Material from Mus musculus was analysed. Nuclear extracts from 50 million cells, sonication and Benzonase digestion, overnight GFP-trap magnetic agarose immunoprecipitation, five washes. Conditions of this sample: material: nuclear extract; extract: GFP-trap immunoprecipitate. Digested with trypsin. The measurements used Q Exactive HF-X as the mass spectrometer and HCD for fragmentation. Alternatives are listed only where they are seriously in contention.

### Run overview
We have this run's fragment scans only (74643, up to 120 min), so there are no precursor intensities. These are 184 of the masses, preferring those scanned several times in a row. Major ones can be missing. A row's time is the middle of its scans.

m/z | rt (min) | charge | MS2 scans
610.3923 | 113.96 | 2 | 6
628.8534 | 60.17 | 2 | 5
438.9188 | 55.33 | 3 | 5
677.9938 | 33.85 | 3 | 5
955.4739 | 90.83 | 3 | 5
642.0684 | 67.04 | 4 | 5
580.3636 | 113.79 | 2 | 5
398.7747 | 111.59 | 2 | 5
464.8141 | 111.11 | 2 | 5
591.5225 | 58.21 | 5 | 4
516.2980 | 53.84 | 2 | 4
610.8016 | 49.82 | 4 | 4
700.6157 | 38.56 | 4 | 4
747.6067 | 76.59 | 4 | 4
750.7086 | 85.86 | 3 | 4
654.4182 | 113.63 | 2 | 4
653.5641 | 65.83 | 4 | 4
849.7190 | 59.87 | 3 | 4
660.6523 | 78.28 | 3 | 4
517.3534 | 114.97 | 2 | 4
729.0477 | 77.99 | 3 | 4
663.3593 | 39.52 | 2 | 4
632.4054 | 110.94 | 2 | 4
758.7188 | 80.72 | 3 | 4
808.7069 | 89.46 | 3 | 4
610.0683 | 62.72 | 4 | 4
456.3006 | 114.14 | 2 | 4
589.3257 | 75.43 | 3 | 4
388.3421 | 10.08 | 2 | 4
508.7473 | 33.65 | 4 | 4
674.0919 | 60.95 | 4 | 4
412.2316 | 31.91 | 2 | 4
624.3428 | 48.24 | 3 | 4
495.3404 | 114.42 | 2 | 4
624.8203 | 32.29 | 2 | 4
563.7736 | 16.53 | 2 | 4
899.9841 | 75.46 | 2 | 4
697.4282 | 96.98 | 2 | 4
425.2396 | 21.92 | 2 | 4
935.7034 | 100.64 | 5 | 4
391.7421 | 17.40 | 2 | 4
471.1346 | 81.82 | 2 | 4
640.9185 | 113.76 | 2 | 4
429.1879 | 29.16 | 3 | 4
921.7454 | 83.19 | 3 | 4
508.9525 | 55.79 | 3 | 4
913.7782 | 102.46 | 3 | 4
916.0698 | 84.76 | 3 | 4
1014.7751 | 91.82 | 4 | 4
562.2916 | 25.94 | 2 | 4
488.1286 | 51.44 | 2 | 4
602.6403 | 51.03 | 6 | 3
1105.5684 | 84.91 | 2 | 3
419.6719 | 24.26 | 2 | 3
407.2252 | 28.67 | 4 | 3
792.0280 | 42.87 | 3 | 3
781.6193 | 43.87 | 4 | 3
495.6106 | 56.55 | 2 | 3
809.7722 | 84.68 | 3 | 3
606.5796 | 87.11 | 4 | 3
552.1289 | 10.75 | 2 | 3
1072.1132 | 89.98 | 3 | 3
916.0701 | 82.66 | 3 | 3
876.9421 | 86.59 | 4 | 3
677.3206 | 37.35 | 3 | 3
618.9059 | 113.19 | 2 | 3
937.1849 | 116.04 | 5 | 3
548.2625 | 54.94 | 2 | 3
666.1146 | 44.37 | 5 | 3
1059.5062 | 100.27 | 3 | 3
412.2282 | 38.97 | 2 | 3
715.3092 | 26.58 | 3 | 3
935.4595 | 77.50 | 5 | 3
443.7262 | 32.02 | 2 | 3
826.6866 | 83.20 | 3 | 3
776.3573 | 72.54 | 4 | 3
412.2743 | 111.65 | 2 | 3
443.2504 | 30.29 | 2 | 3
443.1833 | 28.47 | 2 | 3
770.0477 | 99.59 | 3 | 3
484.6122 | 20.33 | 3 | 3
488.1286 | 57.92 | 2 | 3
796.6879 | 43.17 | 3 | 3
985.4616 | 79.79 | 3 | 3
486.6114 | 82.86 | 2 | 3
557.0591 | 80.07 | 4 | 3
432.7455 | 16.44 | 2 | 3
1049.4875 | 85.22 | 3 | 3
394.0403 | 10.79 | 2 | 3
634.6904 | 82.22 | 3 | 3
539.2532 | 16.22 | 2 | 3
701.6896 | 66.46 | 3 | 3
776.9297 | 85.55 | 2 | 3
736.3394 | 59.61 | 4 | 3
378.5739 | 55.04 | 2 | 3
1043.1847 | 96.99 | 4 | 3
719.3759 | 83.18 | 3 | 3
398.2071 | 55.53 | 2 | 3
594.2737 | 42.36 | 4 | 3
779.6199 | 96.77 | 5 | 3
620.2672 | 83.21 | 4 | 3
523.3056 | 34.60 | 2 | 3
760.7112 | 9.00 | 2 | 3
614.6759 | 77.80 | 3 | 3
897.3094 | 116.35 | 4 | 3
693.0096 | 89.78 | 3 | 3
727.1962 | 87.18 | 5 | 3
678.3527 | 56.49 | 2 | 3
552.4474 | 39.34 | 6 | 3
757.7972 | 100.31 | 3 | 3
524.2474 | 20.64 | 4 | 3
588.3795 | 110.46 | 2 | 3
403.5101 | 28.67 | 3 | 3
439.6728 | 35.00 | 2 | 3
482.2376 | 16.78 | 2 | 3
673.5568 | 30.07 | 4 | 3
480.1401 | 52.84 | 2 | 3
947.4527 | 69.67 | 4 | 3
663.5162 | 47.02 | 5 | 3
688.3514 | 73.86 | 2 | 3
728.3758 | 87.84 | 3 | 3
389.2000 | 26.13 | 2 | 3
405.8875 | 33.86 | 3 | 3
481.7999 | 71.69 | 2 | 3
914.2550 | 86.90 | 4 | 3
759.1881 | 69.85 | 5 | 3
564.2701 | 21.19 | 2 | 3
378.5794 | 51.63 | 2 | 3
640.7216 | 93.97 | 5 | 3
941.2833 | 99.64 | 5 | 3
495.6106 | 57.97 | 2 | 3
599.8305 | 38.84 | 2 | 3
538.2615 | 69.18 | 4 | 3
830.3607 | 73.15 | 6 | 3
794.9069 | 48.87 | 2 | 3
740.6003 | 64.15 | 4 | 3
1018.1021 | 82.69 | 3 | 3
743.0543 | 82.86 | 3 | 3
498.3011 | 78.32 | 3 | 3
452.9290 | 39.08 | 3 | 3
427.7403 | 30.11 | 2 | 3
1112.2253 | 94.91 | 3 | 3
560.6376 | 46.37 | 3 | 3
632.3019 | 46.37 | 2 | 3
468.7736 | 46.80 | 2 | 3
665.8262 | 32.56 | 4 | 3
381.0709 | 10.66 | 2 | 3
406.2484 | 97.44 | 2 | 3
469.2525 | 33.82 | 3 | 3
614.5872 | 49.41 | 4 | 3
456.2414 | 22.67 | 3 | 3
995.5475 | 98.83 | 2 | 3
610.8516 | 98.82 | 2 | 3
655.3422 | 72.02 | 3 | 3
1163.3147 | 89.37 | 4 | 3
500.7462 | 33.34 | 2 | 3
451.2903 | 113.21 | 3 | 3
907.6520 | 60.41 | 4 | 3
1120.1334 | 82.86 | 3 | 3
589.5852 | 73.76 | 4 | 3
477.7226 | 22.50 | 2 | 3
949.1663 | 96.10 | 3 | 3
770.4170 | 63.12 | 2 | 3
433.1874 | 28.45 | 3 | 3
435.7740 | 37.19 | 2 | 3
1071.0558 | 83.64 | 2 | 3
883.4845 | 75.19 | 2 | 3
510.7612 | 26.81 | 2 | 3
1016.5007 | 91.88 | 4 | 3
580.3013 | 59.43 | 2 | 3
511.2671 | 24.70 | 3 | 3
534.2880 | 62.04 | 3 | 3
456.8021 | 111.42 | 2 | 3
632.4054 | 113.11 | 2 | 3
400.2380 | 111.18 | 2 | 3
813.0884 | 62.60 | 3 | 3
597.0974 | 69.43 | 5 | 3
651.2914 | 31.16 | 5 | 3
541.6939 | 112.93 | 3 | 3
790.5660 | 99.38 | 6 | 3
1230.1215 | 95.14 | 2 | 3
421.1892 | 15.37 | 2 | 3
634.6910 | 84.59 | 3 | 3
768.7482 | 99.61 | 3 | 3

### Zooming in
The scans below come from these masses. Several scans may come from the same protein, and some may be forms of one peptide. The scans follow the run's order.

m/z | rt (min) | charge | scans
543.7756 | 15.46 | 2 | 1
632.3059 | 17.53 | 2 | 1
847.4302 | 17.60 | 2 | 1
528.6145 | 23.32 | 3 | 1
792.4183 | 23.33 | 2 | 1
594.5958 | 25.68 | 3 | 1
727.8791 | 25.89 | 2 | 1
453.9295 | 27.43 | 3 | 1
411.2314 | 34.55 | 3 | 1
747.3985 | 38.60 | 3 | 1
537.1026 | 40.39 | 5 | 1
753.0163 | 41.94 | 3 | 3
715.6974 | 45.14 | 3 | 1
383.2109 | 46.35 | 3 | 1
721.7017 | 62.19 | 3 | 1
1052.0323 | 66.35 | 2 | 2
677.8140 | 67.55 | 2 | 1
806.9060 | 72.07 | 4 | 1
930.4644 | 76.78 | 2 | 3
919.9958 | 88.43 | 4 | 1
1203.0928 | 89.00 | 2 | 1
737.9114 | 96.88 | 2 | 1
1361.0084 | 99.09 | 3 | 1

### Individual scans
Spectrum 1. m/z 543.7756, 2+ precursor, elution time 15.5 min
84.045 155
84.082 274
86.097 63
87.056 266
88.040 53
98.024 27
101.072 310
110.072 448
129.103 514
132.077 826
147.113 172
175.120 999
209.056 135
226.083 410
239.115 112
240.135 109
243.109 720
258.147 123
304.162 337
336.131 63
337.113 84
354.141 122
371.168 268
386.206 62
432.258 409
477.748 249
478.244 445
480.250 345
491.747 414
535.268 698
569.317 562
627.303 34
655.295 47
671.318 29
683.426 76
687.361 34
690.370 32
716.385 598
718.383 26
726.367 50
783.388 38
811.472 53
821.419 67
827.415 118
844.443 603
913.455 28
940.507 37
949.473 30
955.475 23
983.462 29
Interpreted peaks: y1+ +R (175.12); y2+ +E (304.16); y3+ +K (432.26); y4+ +H (569.32); y5+ +F (716.39); y6+ +Q (844.44); b2+ +NQ (243.11); b3+ +Q (371.17); b5+ +FH (655.30); b6+ +K (783.39); y6-NH3+ (827.42); y7-NH3+ (955.48); y7-H2O++ (477.75); y7-NH3++ (478.24); b2-NH3+ (226.08); b3-NH3+ (354.14); a1+ (87.06); a5+ (627.30); precursor-NH3++ (535.27); KE-H2O internal (240.14); KE internal (258.15); immonium E-H2O (84.05); immonium K-NH3 (84.08); immonium Q (101.07); immonium H (110.07)
Peptide: NQQFHKER (high)

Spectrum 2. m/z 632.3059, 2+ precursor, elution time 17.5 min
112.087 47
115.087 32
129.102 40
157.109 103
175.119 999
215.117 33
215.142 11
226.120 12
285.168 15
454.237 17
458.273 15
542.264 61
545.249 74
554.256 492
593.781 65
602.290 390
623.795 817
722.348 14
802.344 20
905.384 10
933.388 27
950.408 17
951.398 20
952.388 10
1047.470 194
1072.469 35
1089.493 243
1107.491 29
Interpreted peaks: y1+ +R (175.12); y5+ (722.35); y8+ +QQE (1107.49); y8++ (554.26); b2+ +RQ (285.17); b4+ +QE (542.26); b6+ +EM (802.34); b7+ +M (933.39); b8+ +R (1089.49); b8++ (545.25); y1-H2O+ (157.11); b8-NH3+ (1072.47); precursor-NH3++ (623.80); immonium R-NH3 (112.09)
Peptide: RQQEEMMRR (high)

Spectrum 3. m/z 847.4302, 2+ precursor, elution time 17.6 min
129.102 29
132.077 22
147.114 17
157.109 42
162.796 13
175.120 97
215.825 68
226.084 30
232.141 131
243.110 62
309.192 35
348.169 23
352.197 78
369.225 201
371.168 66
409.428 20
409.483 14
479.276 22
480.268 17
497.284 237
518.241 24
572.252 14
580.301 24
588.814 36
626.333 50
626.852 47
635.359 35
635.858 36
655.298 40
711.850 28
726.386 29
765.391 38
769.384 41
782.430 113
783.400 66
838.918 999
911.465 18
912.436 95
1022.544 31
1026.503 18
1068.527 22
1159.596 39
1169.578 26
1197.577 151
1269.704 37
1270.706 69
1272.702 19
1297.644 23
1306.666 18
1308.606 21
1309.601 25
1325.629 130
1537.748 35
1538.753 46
Compared with scan 1, this peptide measures about 607.31 Da heavier. Recurring here: scan 1's b2+, b3+, b5+, b6+ and y1+. Shifted by that mass: scan 1's y2+ to 911.47 (y7+ here).
Interpreted peaks: y1+ +R (175.12); y3+ +PP (369.23); y4+ +Q (497.28); y5+ +E (626.33); y6+ +R (782.43); y7+ +E (911.47); y9++ +HK (588.81); y11++ +QF (726.39); b2+ +NQ (243.11); b3+ +Q (371.17); b4+ +F (518.24); b5+ +H (655.30); b6+ +K (783.40); b7+ +E (912.44); b8+ +R (1068.53); b9+ +E (1197.58); b10+ +Q (1325.63); b11++ +P (711.85); y1-H2O+ (157.11); y3-NH3+ (352.20); y4-H2O+ (479.28); y8-NH3+ (1022.54); y9-NH3+ (1159.60); y9-NH3++ (580.30); y10-NH3+ (1306.67); b2-NH3+ (226.08); b6-H2O+ (765.39); b10-NH3+ (1308.61); a9+ (1169.58); a10+ (1297.64); precursor-NH3++ (838.92); b10-NH3+ iso1 (1309.60)
Peptide: NQQFHKEREQPPR (high)

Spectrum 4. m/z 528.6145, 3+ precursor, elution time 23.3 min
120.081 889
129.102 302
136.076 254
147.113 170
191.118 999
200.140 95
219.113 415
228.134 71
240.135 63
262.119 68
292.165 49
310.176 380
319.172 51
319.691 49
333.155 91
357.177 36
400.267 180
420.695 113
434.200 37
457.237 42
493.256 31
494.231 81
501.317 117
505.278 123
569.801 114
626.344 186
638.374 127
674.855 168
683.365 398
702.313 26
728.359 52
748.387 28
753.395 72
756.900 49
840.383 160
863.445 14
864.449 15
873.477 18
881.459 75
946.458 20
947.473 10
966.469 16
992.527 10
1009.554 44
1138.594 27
Interpreted peaks: y1+ +K (147.11); y3+ +PR (400.27); y4+ +T (501.32); y5+ +H (638.37); y5++ (319.69); y6+ +N(deam) (753.40); y7+ +Q (881.46); y8+ +K (1009.55); y8++ (505.28); y9+ +E (1138.59); y9++ (569.80); y10++ +L (626.34); y11++ +N (683.37); y12++ +F (756.90); b2+ +AF (219.11); b3+ +N (333.16); b8+ (946.46); y1-H2O+ (129.10); y7-H2O+ (863.45); y8-NH3+ (992.53); y11-NH3++ (674.86); y12-NH3++ (748.39); a2+ (191.12); NL-CO internal (200.14); NL internal (228.13); FN internal (262.12); NLE internal (357.18); immonium F (120.08); y7-H2O+ iso1 (864.45)
Peptide: AFNLEKQN(deam)HTPRK (high)

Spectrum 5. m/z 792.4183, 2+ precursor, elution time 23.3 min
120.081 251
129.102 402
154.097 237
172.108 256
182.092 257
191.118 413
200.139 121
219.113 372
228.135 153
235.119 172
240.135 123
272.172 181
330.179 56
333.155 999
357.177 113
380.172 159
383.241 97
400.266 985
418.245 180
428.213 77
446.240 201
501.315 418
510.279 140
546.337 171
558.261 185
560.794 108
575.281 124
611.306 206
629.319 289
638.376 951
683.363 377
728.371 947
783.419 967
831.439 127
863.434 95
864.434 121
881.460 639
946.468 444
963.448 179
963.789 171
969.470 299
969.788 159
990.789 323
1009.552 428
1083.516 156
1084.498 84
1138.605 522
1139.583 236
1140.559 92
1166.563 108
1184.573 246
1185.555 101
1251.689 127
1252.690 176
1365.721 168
The same neutral mass as scan 4, in a different charge state and at about the same time. Recurring here: that scan's b8+, y3+, y4+, y5+, y7+, y8+, y9+ and y11++.
Interpreted peaks: y3+ +PRK (400.27); y4+ +T (501.32); y5+ +H (638.38); y7+ +QN(deam) (881.46); y8+ +K (1009.55); y9+ +E (1138.61); y10+ +L (1251.69); y11+ +N (1365.72); y11++ (683.36); b2+ +AF (219.11); b3+ +N (333.16); b4+ +L (446.24); b5+ +E (575.28); b7+ +KQ (831.44); b8+ +N(deam) (946.47); b9+ +H (1083.52); b10+ +T (1184.57); y1-H2O+ (129.10); y3-NH3+ (383.24); y7-NH3+ (864.43); y9-H2O++ (560.79); b5-NH3+ (558.26); b10-H2O+ (1166.56); a2+ (191.12); a4+ (418.25); precursor-H2O++ (783.42); NL-CO internal (200.14); NL internal (228.14); NLE internal (357.18); immonium F (120.08); y10+ iso1 (1252.69)
Peptide: AFNLEKQN(deam)HTPRK (high)

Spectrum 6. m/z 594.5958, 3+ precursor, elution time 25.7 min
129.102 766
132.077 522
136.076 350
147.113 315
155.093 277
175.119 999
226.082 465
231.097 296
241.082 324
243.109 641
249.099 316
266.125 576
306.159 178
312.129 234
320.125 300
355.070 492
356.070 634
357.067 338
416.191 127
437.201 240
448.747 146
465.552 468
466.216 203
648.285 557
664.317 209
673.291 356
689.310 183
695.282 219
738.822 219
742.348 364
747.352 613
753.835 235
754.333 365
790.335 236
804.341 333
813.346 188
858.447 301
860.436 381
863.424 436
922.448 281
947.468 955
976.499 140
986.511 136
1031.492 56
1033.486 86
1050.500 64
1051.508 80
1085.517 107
Interpreted peaks: y1+ +R (175.12); y2+ +M (306.16); y3+ +M (437.20); y5+ +EE (695.28); y10+++ (465.55); b6++ (416.19); b10++ (673.29); b11++ +M (738.82); b12++ +M (804.34); y10-NH3++ (689.31); y11-NH3++ (753.84); b2-H2O+ (241.08); a2+ (231.10); y11-NH3++ iso1 (754.33)
Peptide: EEEMRRQQEEMMR (fairly high)

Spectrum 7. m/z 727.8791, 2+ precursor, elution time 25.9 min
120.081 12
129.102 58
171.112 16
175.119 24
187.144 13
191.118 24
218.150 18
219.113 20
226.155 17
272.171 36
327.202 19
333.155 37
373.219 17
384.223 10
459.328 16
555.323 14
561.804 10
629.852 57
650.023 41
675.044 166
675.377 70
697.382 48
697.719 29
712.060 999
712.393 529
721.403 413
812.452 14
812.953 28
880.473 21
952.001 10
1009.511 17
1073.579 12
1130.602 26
Against scan 4, this peptide measures about 129.08 Da lighter. Recurring here: that scan's b2+ and b3+. Moved by the same mass, divided by the ion's charge: that scan's y8+ to 880.47 (y7+ here), y9+ to 1009.51 (y8+ here), y10++ to 561.80 (y9++ here).
Interpreted peaks: y1+ +R (175.12); y2+ +P (272.17); y3+ +T (373.22); y7+ (880.47); y8+ +E (1009.51); y9++ +L (561.80); b2+ +AF (219.11); b3+ +N (333.16); a2+ (191.12); immonium F (120.08)
Peptide: AFNLEKQNHTPR (fairly high)

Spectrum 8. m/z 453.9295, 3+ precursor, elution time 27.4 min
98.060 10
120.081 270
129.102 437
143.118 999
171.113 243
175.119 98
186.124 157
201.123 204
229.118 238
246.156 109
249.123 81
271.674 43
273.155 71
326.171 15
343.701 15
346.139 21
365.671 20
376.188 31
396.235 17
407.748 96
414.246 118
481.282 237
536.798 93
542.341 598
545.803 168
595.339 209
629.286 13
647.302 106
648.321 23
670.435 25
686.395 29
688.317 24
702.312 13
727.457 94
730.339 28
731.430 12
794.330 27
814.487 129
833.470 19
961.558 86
Interpreted peaks: y5+ (542.34); y5++ (271.67); y6+ +K (670.44); y7+ +G (727.46); y8+ +S (814.49); y8++ (407.75); y9+ +F (961.56); y9++ (481.28); y10++ +E (545.80); y11++ +V (595.34); b2+ +GI (171.11); y1-H2O+ (129.10); y10-H2O++ (536.80); a2+ (143.12); GK internal (186.12); VE-CO internal (201.12); VE internal (229.12); SGK internal (273.16); VEF internal (376.19); PAAR internal (396.24); immonium F (120.08)
Peptide: GIVEFSGKPAARK (high)

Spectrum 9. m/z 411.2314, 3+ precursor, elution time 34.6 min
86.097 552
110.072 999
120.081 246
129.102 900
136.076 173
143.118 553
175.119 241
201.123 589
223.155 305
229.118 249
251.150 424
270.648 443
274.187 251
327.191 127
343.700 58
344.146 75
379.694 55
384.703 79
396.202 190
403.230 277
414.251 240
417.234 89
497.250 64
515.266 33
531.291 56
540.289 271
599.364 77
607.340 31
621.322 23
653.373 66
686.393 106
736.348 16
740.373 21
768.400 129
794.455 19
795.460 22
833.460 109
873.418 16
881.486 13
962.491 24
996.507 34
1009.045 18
Compared with scan 8, the neutral mass is about 128.09 Da lighter. Shifted by that mass, divided by the ion's charge: scan 8's y5+ to 414.25 (y4+ here), y7+ to 599.36 (y6+ here), y8+ to 686.39 (y7+ here), y8++ to 343.70 (y7++ here), y9+ to 833.46 (y8+ here).
Interpreted peaks: y1+ +R (175.12); y4+ +PAA (414.25); y6+ +GK (599.36); y7+ +S (686.39); y7++ (343.70); y8+ +F (833.46); y8++ (417.23); y9+ +E (962.49); y10++ +V (531.29); a2+ (143.12); immonium L/I (86.10); immonium F (120.08)
Peptide: GIVEFSGKPAAR (high)
Probable second peptide in the scan: HLYTKDIDIHEVR, 4+, precursor 410.47. Ions: b2+ (251.15); y2+ (274.19); y3+ (403.23); y4+ (540.29); y5+ (653.37); y6+ (768.40); y7+ (881.49); y8+ (996.51)

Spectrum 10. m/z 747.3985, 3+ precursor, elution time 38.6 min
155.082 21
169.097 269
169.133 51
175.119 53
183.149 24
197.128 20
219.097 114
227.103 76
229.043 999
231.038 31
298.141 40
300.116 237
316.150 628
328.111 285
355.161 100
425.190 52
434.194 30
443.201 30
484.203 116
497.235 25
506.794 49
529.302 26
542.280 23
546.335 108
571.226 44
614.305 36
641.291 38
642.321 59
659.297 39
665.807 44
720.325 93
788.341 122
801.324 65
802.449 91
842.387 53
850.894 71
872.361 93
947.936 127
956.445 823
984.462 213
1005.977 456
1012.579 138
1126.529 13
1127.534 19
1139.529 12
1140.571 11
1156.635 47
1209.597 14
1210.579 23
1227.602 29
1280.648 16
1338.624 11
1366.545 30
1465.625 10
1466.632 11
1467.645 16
Interpreted peaks: y1+ +R (175.12); y7+ (802.45); y9+ +PL (1012.58); y9++ (506.79); y11+ +GS (1156.64); b9++ (542.28); b10+ +G (1140.57); b11+ +S (1227.60); b11++ (614.31); b11-H2O+ (1209.60); b11-NH3+ (1210.58)
Peptide: KARVEQNEQGSPLSAEQLVR isolated at M+1 (fairly high)

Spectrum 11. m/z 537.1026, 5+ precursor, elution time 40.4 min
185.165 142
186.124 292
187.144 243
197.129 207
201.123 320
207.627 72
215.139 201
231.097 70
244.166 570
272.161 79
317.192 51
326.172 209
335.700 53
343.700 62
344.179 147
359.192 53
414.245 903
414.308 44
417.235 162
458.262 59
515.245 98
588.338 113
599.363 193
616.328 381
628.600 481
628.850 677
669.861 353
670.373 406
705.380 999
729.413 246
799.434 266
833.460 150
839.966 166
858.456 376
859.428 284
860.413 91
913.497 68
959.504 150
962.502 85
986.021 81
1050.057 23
Against scan 9, this peptide measures about 1449.80 Da heavier. Recurring here: that scan's y4+, y6+, y7++, y8+, y8++ and y9+.
Interpreted peaks: y3+ +AAR (317.19); y4+ +P (414.25); y4++ (207.63); y6+ +GK (599.36); y7++ +S (343.70); y8+ +F (833.46); y8++ (417.24); y9+ +E (962.50)
Peptide: AVVIVDDRGRPSGKGIVEFSGKPAAR (low)

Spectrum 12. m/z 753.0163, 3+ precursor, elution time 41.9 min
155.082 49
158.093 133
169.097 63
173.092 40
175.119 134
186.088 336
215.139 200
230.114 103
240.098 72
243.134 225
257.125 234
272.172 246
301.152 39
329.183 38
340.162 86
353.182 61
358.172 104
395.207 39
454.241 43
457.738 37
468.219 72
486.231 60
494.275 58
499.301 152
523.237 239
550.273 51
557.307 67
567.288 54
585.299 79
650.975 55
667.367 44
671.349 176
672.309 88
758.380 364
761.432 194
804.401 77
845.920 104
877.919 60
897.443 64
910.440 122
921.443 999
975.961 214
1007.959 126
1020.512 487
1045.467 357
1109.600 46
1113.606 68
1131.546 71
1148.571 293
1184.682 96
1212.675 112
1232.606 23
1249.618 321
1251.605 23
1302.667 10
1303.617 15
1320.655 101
Interpreted peaks: y1+ +R (175.12); y7++ (457.74); y13++ (804.40); y14++ +M(ox) (877.92); y16++ +ME (1007.96); y16+++ (672.31); b2+ +LE (243.13); y1-NH3+ (158.09); y7-NH3+ (897.44); y14-CH4SO++ (845.92); y16-CH4SO++ (975.96); a2+ (215.14)
Peptide: LEMEM(ox)EAARHEHQVMLMR (fairly high)
Probable second peptide in the scan: NAATQVYSGDNIPR, 2+, precursor 753.37. Ions: b2+ (186.09); b3+ (257.13); y2+ (272.17); b4+ (358.17); b5+ (486.23); y4+ (499.30); b6+ (585.30); y6+ (671.35); y7+ (758.38); y8+ (921.44); y9+ (1020.51); y10+ (1148.57); y11+ (1249.62); y12+ (1320.66)

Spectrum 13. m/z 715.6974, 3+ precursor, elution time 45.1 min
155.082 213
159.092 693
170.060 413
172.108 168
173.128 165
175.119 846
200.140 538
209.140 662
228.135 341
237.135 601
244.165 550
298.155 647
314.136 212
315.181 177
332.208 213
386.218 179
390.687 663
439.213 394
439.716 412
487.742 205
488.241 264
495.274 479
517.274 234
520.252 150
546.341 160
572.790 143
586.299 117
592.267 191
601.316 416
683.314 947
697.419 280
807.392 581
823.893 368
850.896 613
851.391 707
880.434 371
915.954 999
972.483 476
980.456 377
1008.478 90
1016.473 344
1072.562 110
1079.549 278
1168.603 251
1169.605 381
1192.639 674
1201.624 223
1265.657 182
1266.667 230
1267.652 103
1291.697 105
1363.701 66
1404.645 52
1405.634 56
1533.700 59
Interpreted peaks: y1+ +R (175.12); y4+ +QVD (517.27); y8+ (1016.47); y9++ +K (572.79); y11+ +ME (1404.65); y12+ +E (1533.70); y13++ +I (823.89); y14++ +L (880.43); y15++ +A (915.95); b2+ +WK (315.18); b3+ +A (386.22); b2-NH3+ (298.16); immonium W (159.09)
Peptide: WKALIEMEKQQQDQVDR (high)
Probable second peptide in the scan: SRFEYPPPPVSLGSSSHAAR, 3+, precursor 714.70. Ions: b4+ (520.25); b5+ (683.31); y10+ (972.48); y12+ (1168.60); y13+ (1265.66)

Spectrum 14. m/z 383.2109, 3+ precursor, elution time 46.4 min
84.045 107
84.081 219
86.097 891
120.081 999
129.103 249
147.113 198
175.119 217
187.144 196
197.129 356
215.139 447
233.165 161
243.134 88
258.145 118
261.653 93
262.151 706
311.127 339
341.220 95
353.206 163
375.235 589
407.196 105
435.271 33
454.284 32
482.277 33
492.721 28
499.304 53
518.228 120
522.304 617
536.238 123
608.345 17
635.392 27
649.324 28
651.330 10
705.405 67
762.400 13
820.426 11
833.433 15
Interpreted peaks: y1+ +K (147.11); y3+ +ME (407.20); y4+ +E (536.24); y5+ +I (649.32); y6+ +L (762.40); y7+ +A (833.43); b4+ (499.30); y1-H2O+ (129.10); y2-H2O+ (258.15); y4-H2O+ (518.23); b4-NH3+ (482.28); immonium E-H2O (84.05); immonium K-NH3 (84.08); immonium L/I (86.10)
Peptide: WKALIEMEK (high)

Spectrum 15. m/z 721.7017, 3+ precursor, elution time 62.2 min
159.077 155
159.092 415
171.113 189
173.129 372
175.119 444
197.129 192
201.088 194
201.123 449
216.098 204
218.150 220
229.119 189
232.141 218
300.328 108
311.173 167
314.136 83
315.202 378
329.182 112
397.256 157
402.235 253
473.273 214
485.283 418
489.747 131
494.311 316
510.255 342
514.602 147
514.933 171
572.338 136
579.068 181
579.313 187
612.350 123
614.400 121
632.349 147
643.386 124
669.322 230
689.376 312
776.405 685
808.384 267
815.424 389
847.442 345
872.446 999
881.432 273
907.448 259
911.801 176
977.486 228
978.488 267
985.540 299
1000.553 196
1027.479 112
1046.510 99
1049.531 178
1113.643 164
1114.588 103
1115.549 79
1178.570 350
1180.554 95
Interpreted peaks: y2+ +AK (218.15); y3+ +P (315.20); y4+ +S (402.24); y5+ +A (473.27); y6+ +V (572.34); y7+ +A (643.39); y9+ +GD (815.42); y10+ +G (872.45); y11+ +I (985.54); y12+ +E (1114.59); b3+ +SPE (314.14); b5+ +PV (510.26); b9+ (808.38); b10+ +V (907.45); b11+ +A (978.49); b12+ +A (1049.53); b13+ +E (1178.57); y2-NH3+ (201.12); AVAS internal (329.18)
Peptide: SPEPVPGSGVAAEIGGDAVASPAK (high)

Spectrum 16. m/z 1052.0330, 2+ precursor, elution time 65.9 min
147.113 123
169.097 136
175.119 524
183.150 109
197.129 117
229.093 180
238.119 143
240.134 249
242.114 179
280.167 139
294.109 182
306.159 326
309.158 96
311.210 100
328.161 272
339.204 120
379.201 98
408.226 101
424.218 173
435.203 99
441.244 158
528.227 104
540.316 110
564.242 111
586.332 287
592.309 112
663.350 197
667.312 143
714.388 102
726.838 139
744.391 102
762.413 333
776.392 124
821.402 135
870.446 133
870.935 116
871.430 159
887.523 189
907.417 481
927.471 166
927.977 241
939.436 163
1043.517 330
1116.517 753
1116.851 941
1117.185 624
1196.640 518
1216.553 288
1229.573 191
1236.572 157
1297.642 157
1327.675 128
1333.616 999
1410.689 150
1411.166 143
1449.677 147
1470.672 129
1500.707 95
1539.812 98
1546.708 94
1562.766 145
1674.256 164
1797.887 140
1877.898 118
Interpreted peaks: y1+ +R (175.12); y2+ +M (306.16); y3+ +E (435.20); y4+ +E (564.24); y7+ +ITE (907.42); y10+ +PPD (1216.55); y13+ +GNL (1500.71); b8+ (887.52); b11+ +PPD (1196.64); b14+ +ITE (1539.81); b16+ +EE (1797.89); b5-NH3+ (586.33); precursor-NH3++ (1043.52)
Peptide: SRLFVGNLPPDITEEEMR (fairly high)

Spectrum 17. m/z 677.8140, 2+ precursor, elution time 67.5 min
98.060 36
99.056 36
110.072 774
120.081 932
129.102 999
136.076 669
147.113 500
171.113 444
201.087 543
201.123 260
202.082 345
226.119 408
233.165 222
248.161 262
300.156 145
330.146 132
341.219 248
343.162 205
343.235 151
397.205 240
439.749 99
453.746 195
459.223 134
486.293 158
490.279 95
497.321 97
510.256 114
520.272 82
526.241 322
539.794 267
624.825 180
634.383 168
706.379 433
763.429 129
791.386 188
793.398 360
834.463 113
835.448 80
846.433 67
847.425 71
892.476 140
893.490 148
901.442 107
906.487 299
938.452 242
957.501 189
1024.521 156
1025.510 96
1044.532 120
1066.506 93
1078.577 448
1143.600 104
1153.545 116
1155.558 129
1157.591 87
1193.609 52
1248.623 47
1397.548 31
Interpreted peaks: y4+ (490.28); y6+ +DW (791.39); y7+ +F (938.45); y8+ +Q (1066.51); y9+ +S (1153.55); b2+ +NS (202.08); immonium F (120.08)
Peptide: NSSQFDWALMR (fairly high)
Probable second peptide in the scan: TPMMSVPVFDTK, 2+, precursor 676.83. Ions: y1+ (147.11); y2+ (248.16); b3+ (330.15); y4+ (510.26); y6+ (706.38); y8+ (892.48)

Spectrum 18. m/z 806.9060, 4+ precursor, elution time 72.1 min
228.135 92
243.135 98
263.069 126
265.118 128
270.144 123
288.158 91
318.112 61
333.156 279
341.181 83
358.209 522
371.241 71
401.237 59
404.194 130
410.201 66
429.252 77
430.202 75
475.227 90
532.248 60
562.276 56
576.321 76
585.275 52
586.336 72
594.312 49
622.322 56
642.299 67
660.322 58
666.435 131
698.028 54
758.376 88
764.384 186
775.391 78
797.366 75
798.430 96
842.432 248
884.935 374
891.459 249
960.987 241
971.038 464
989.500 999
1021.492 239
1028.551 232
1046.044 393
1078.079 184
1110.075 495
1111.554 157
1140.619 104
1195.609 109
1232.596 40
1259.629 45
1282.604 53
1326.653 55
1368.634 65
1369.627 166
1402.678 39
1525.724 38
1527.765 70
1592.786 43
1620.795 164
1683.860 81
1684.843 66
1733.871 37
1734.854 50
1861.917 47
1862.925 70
Interpreted peaks: y3+ +PNK (358.21); y4+ +A (429.25); y5+ +F (576.32); y14++ (758.38); y16+ +PA (1683.86); y16++ (842.43); y17+++ +P (594.31); y19++ +GT(-h2o) (960.99); y20++ +G (989.50); y21++ +I (1046.04); y23++ +GA (1110.08); y26++ +EGI (1259.63); b3+ +FGQ (333.16); b4+ +A (404.19); b5+ +A (475.23); y3-NH3+ (341.18); y29-NH3++ (1402.68); b18-H2O+ (1620.80); GIG internal (228.14); MEG internal (318.11)
Peptide: FGQAATMEGIGAIGGT(-h2o)PPAFNRPAPGAEFAPNK (low)

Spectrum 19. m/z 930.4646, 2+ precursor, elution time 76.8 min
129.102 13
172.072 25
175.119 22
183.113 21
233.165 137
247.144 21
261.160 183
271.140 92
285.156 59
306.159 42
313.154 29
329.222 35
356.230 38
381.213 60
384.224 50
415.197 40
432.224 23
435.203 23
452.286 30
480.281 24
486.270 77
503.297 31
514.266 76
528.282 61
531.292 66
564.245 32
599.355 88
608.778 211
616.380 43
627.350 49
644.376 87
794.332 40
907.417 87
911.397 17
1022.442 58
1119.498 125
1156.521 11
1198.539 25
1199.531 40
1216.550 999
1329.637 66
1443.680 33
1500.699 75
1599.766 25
Against scan 16, the neutral mass is about 243.14 Da lighter. Shared peaks include that scan's y1+, y2+, y3+, y4+, y7+, y10+ and y13+. Moved by the same mass: that scan's b8+ to 644.38 (b6+ here).
Interpreted peaks: y1+ +R (175.12); y2+ +M (306.16); y3+ +E (435.20); y4+ +E (564.25); y6+ +TE (794.33); y7+ +I (907.42); y8+ +D (1022.44); y9+ +P (1119.50); y10+ +P (1216.55); y10++ (608.78); y11+ +L (1329.64); y12+ +N (1443.68); y13+ +G (1500.70); y14+ +V (1599.77); b2+ +LF (261.16); b5+ +VGN (531.29); b6+ +L (644.38); y10-H2O+ (1198.54); y10-NH3+ (1199.53); b5-NH3+ (514.27); b6-NH3+ (627.35); a2+ (233.17); a5+ (503.30); a6+ (616.38); GN internal (172.07); FV internal (247.14); VGN internal (271.14); GNL internal (285.16); VGNL internal (384.22)
Peptide: LFVGNLPPDITEEEMR (high)

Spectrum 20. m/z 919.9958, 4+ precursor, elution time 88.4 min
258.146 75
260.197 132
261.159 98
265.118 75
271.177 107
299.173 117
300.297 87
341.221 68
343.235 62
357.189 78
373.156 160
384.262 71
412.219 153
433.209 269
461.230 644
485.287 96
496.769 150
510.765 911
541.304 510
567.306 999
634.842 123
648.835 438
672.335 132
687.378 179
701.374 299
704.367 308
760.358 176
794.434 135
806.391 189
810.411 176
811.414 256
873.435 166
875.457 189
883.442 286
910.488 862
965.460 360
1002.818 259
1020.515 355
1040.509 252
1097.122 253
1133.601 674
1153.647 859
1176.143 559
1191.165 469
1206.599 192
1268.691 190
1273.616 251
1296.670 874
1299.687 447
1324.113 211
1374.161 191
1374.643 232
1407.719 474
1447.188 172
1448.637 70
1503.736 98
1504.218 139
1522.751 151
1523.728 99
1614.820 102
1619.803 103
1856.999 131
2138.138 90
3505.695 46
Interpreted peaks: y3+ +VPK (343.24); y10+ (1153.65); y17+ (1857.00); y22++ (1191.17); y22+++ (794.43); b8++ (461.23); b9+ +V (1020.52); b9++ (510.77); b10+ +L (1133.60); b10++ (567.31); b11+ +Y (1296.67); b11++ (648.84); IGS internal (258.15); PSLN internal (412.22)
Peptide: TLSHRNPDVLYPSLNIGSFDLAIPEKIDDLVPK (low)

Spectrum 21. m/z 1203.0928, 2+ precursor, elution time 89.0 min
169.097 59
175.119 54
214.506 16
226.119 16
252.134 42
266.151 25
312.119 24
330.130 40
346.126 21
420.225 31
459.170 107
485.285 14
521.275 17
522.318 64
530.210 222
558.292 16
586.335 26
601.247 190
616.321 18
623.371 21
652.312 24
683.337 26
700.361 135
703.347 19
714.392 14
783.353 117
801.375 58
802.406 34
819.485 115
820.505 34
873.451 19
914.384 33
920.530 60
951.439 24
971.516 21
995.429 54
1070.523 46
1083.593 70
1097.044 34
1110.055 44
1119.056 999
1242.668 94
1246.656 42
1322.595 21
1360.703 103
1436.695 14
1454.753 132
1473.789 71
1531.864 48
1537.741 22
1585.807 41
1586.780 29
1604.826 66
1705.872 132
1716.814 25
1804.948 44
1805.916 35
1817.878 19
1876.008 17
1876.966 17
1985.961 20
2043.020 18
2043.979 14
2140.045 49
Interpreted peaks: y1+ +R (175.12); y6+ (700.36); y9+ +GLT (971.52); y12+ +GTL (1242.67); y14+ +PD (1454.75); y15+ +M (1585.81); y16+ +M (1716.81); y17+ +T (1817.88); y19+ +PA (1985.96); y21+ +PG (2140.05); y21++ (1070.52); y22++ +P (1119.06); b2+ +PA (169.10); b3+ +P (266.15); b5+ +PG (420.23); b10+ (951.44); y6-NH3+ (683.34); y22-H2O++ (1110.06); b17-H2O+ (1586.78); GPA internal (226.12); PPG internal (252.13); PPGPAT internal (521.28)
Peptide: PAPPGPATMMPDGTLGLTPPTTER (high)

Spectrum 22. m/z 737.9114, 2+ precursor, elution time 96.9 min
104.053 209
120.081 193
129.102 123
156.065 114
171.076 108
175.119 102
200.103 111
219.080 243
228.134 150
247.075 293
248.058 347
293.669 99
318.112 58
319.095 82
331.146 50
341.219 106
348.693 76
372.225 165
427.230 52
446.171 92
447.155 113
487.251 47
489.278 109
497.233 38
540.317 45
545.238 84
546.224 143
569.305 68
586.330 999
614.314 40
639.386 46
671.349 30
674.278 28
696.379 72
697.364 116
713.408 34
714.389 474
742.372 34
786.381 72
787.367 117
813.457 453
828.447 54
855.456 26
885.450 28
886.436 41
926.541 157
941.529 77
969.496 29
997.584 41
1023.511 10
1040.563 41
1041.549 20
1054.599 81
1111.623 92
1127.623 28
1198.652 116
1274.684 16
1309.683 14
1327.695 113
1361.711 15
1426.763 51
Interpreted peaks: y3+ +PQK (372.23); y4+ +D (487.25); y6+ +IL (713.41); y7+ +D (828.45); y8+ +L (941.53); y10+ +SV (1127.62); y11+ +F (1274.68); y12+ +S (1361.71); y1-H2O+ (129.10); y6-NH3++ (348.69); immonium F (120.08)
Peptide: ISFSVLDILDPQK (fairly high)

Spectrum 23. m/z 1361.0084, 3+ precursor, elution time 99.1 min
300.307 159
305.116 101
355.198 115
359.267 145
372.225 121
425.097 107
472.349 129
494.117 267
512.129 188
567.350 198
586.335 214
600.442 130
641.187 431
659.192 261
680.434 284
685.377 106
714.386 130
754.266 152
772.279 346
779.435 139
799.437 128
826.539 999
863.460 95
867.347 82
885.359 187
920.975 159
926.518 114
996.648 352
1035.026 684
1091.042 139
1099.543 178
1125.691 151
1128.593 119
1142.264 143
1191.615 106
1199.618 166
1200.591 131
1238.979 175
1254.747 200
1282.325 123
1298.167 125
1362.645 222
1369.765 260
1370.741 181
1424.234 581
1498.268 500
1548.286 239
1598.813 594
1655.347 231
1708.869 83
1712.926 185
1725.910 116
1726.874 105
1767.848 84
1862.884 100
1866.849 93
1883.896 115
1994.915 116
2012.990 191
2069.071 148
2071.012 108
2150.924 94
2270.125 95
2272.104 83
Interpreted peaks: y3+ +VIK (359.27); y4+ +L (472.35); y5+ +K (600.44); y7+ +PE (826.54); y9+ +GL (996.65); y10+ +E (1125.69); y11+ +E (1254.75); y12+ +D (1369.77); y12++ (685.38); y14++ +LD (799.44); y15+ +Q (1725.91); y15++ (863.46); y16++ +D (920.98); y18+ +PM (2069.07); y18++ (1035.03); y19++ +E (1099.54); y21++ +TV (1199.62); y25++ (1424.23); y27++ +TF (1548.29); y28++ +T (1598.81); y29++ +L (1655.35); b4+ (425.10); b5+ +S (512.13); b6+ +F (659.19); b7+ +L (772.28); b8+ +L (885.36); b17+ (1883.90); b18+ +E (2012.99); y15-NH3+ (1708.87); y19-NH3++ (1091.04); b5-H2O+ (494.12); b6-H2O+ (641.19); b7-H2O+ (754.27); b8-H2O+ (867.35); b16-NH3+ (1767.85); b18-H2O+ (1994.92); PEK internal (355.20); PEKLV internal (567.35); PEKLVI internal (680.43)
Peptide: C(triox)SEGSFLLTTFPRPVTVEPMDQLDDEEGLPEKLVIK (fairly high)

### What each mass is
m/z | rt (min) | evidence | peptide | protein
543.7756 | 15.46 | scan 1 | NQQFHKER | Nono
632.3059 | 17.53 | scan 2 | RQQEEMMRR | Nono
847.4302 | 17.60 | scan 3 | NQQFHKEREQPPR | Nono
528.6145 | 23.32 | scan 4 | AFNLEKQN(deam)HTPRK | Nono
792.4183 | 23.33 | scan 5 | AFNLEKQN(deam)HTPRK | Nono
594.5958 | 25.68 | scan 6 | EEEMRRQQEEMMR | Nono
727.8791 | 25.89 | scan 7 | AFNLEKQNHTPR | Nono
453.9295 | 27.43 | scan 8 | GIVEFSGKPAARK | Nono
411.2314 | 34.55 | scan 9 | GIVEFSGKPAAR | Nono
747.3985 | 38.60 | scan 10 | KARVEQNEQGSPLSAEQLVR isolated at M+1 | Ung
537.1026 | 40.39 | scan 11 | AVVIVDDRGRPSGKGIVEFSGKPAAR (uncertain) | Nono, if the peptide is right
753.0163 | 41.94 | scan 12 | LEMEM(ox)EAARHEHQVMLMR | Nono
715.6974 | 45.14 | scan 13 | WKALIEMEKQQQDQVDR | Nono
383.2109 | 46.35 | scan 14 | WKALIEMEK | Nono
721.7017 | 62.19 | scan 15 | SPEPVPGSGVAAEIGGDAVASPAK | Ung
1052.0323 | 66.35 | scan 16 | SRLFVGNLPPDITEEEMR | Nono
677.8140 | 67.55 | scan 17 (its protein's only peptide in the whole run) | NSSQFDWALMR | Lrpprc (rests on one peptide)
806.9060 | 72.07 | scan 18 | FGQAATMEGIGAIGGT(-h2o)PPAFNRPAPGAEFAPNK (only a guess) | Nono, if the peptide is right
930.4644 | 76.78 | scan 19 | LFVGNLPPDITEEEMR | Nono
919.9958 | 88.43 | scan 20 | TLSHRNPDVLYPSLNIGSFDLAIPEKIDDLVPK (uncertain) | Alg2, if the peptide is right
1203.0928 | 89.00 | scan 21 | PAPPGPATMMPDGTLGLTPPTTER | Nono
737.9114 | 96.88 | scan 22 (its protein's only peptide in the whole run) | ISFSVLDILDPQK | Nkx1-2 (rests on one peptide)
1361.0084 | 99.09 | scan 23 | C(triox)SEGSFLLTTFPRPVTVEPMDQLDDEEGLPEKLVIK | Nono

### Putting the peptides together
- Scans 1, 2, 3, 4, 5, 6, 7, 8, 9, 12, 13, 14, 16, 19, 21 and 23: 15 peptides of Non-POU domain-containing octamer-binding protein (Nono, Q99K48). These scans cover residues 6-18, 76-93, 193-205, 210-258, 273-289, 298-315, 354-367 and 413-436 of its 473 residues. Scans 11 and 18 may belong here too.
- Scans 10 and 15: 2 peptides of Uracil-DNA glycosylase (Ung, P97931). These scans cover residues 23-66 of its 306 residues.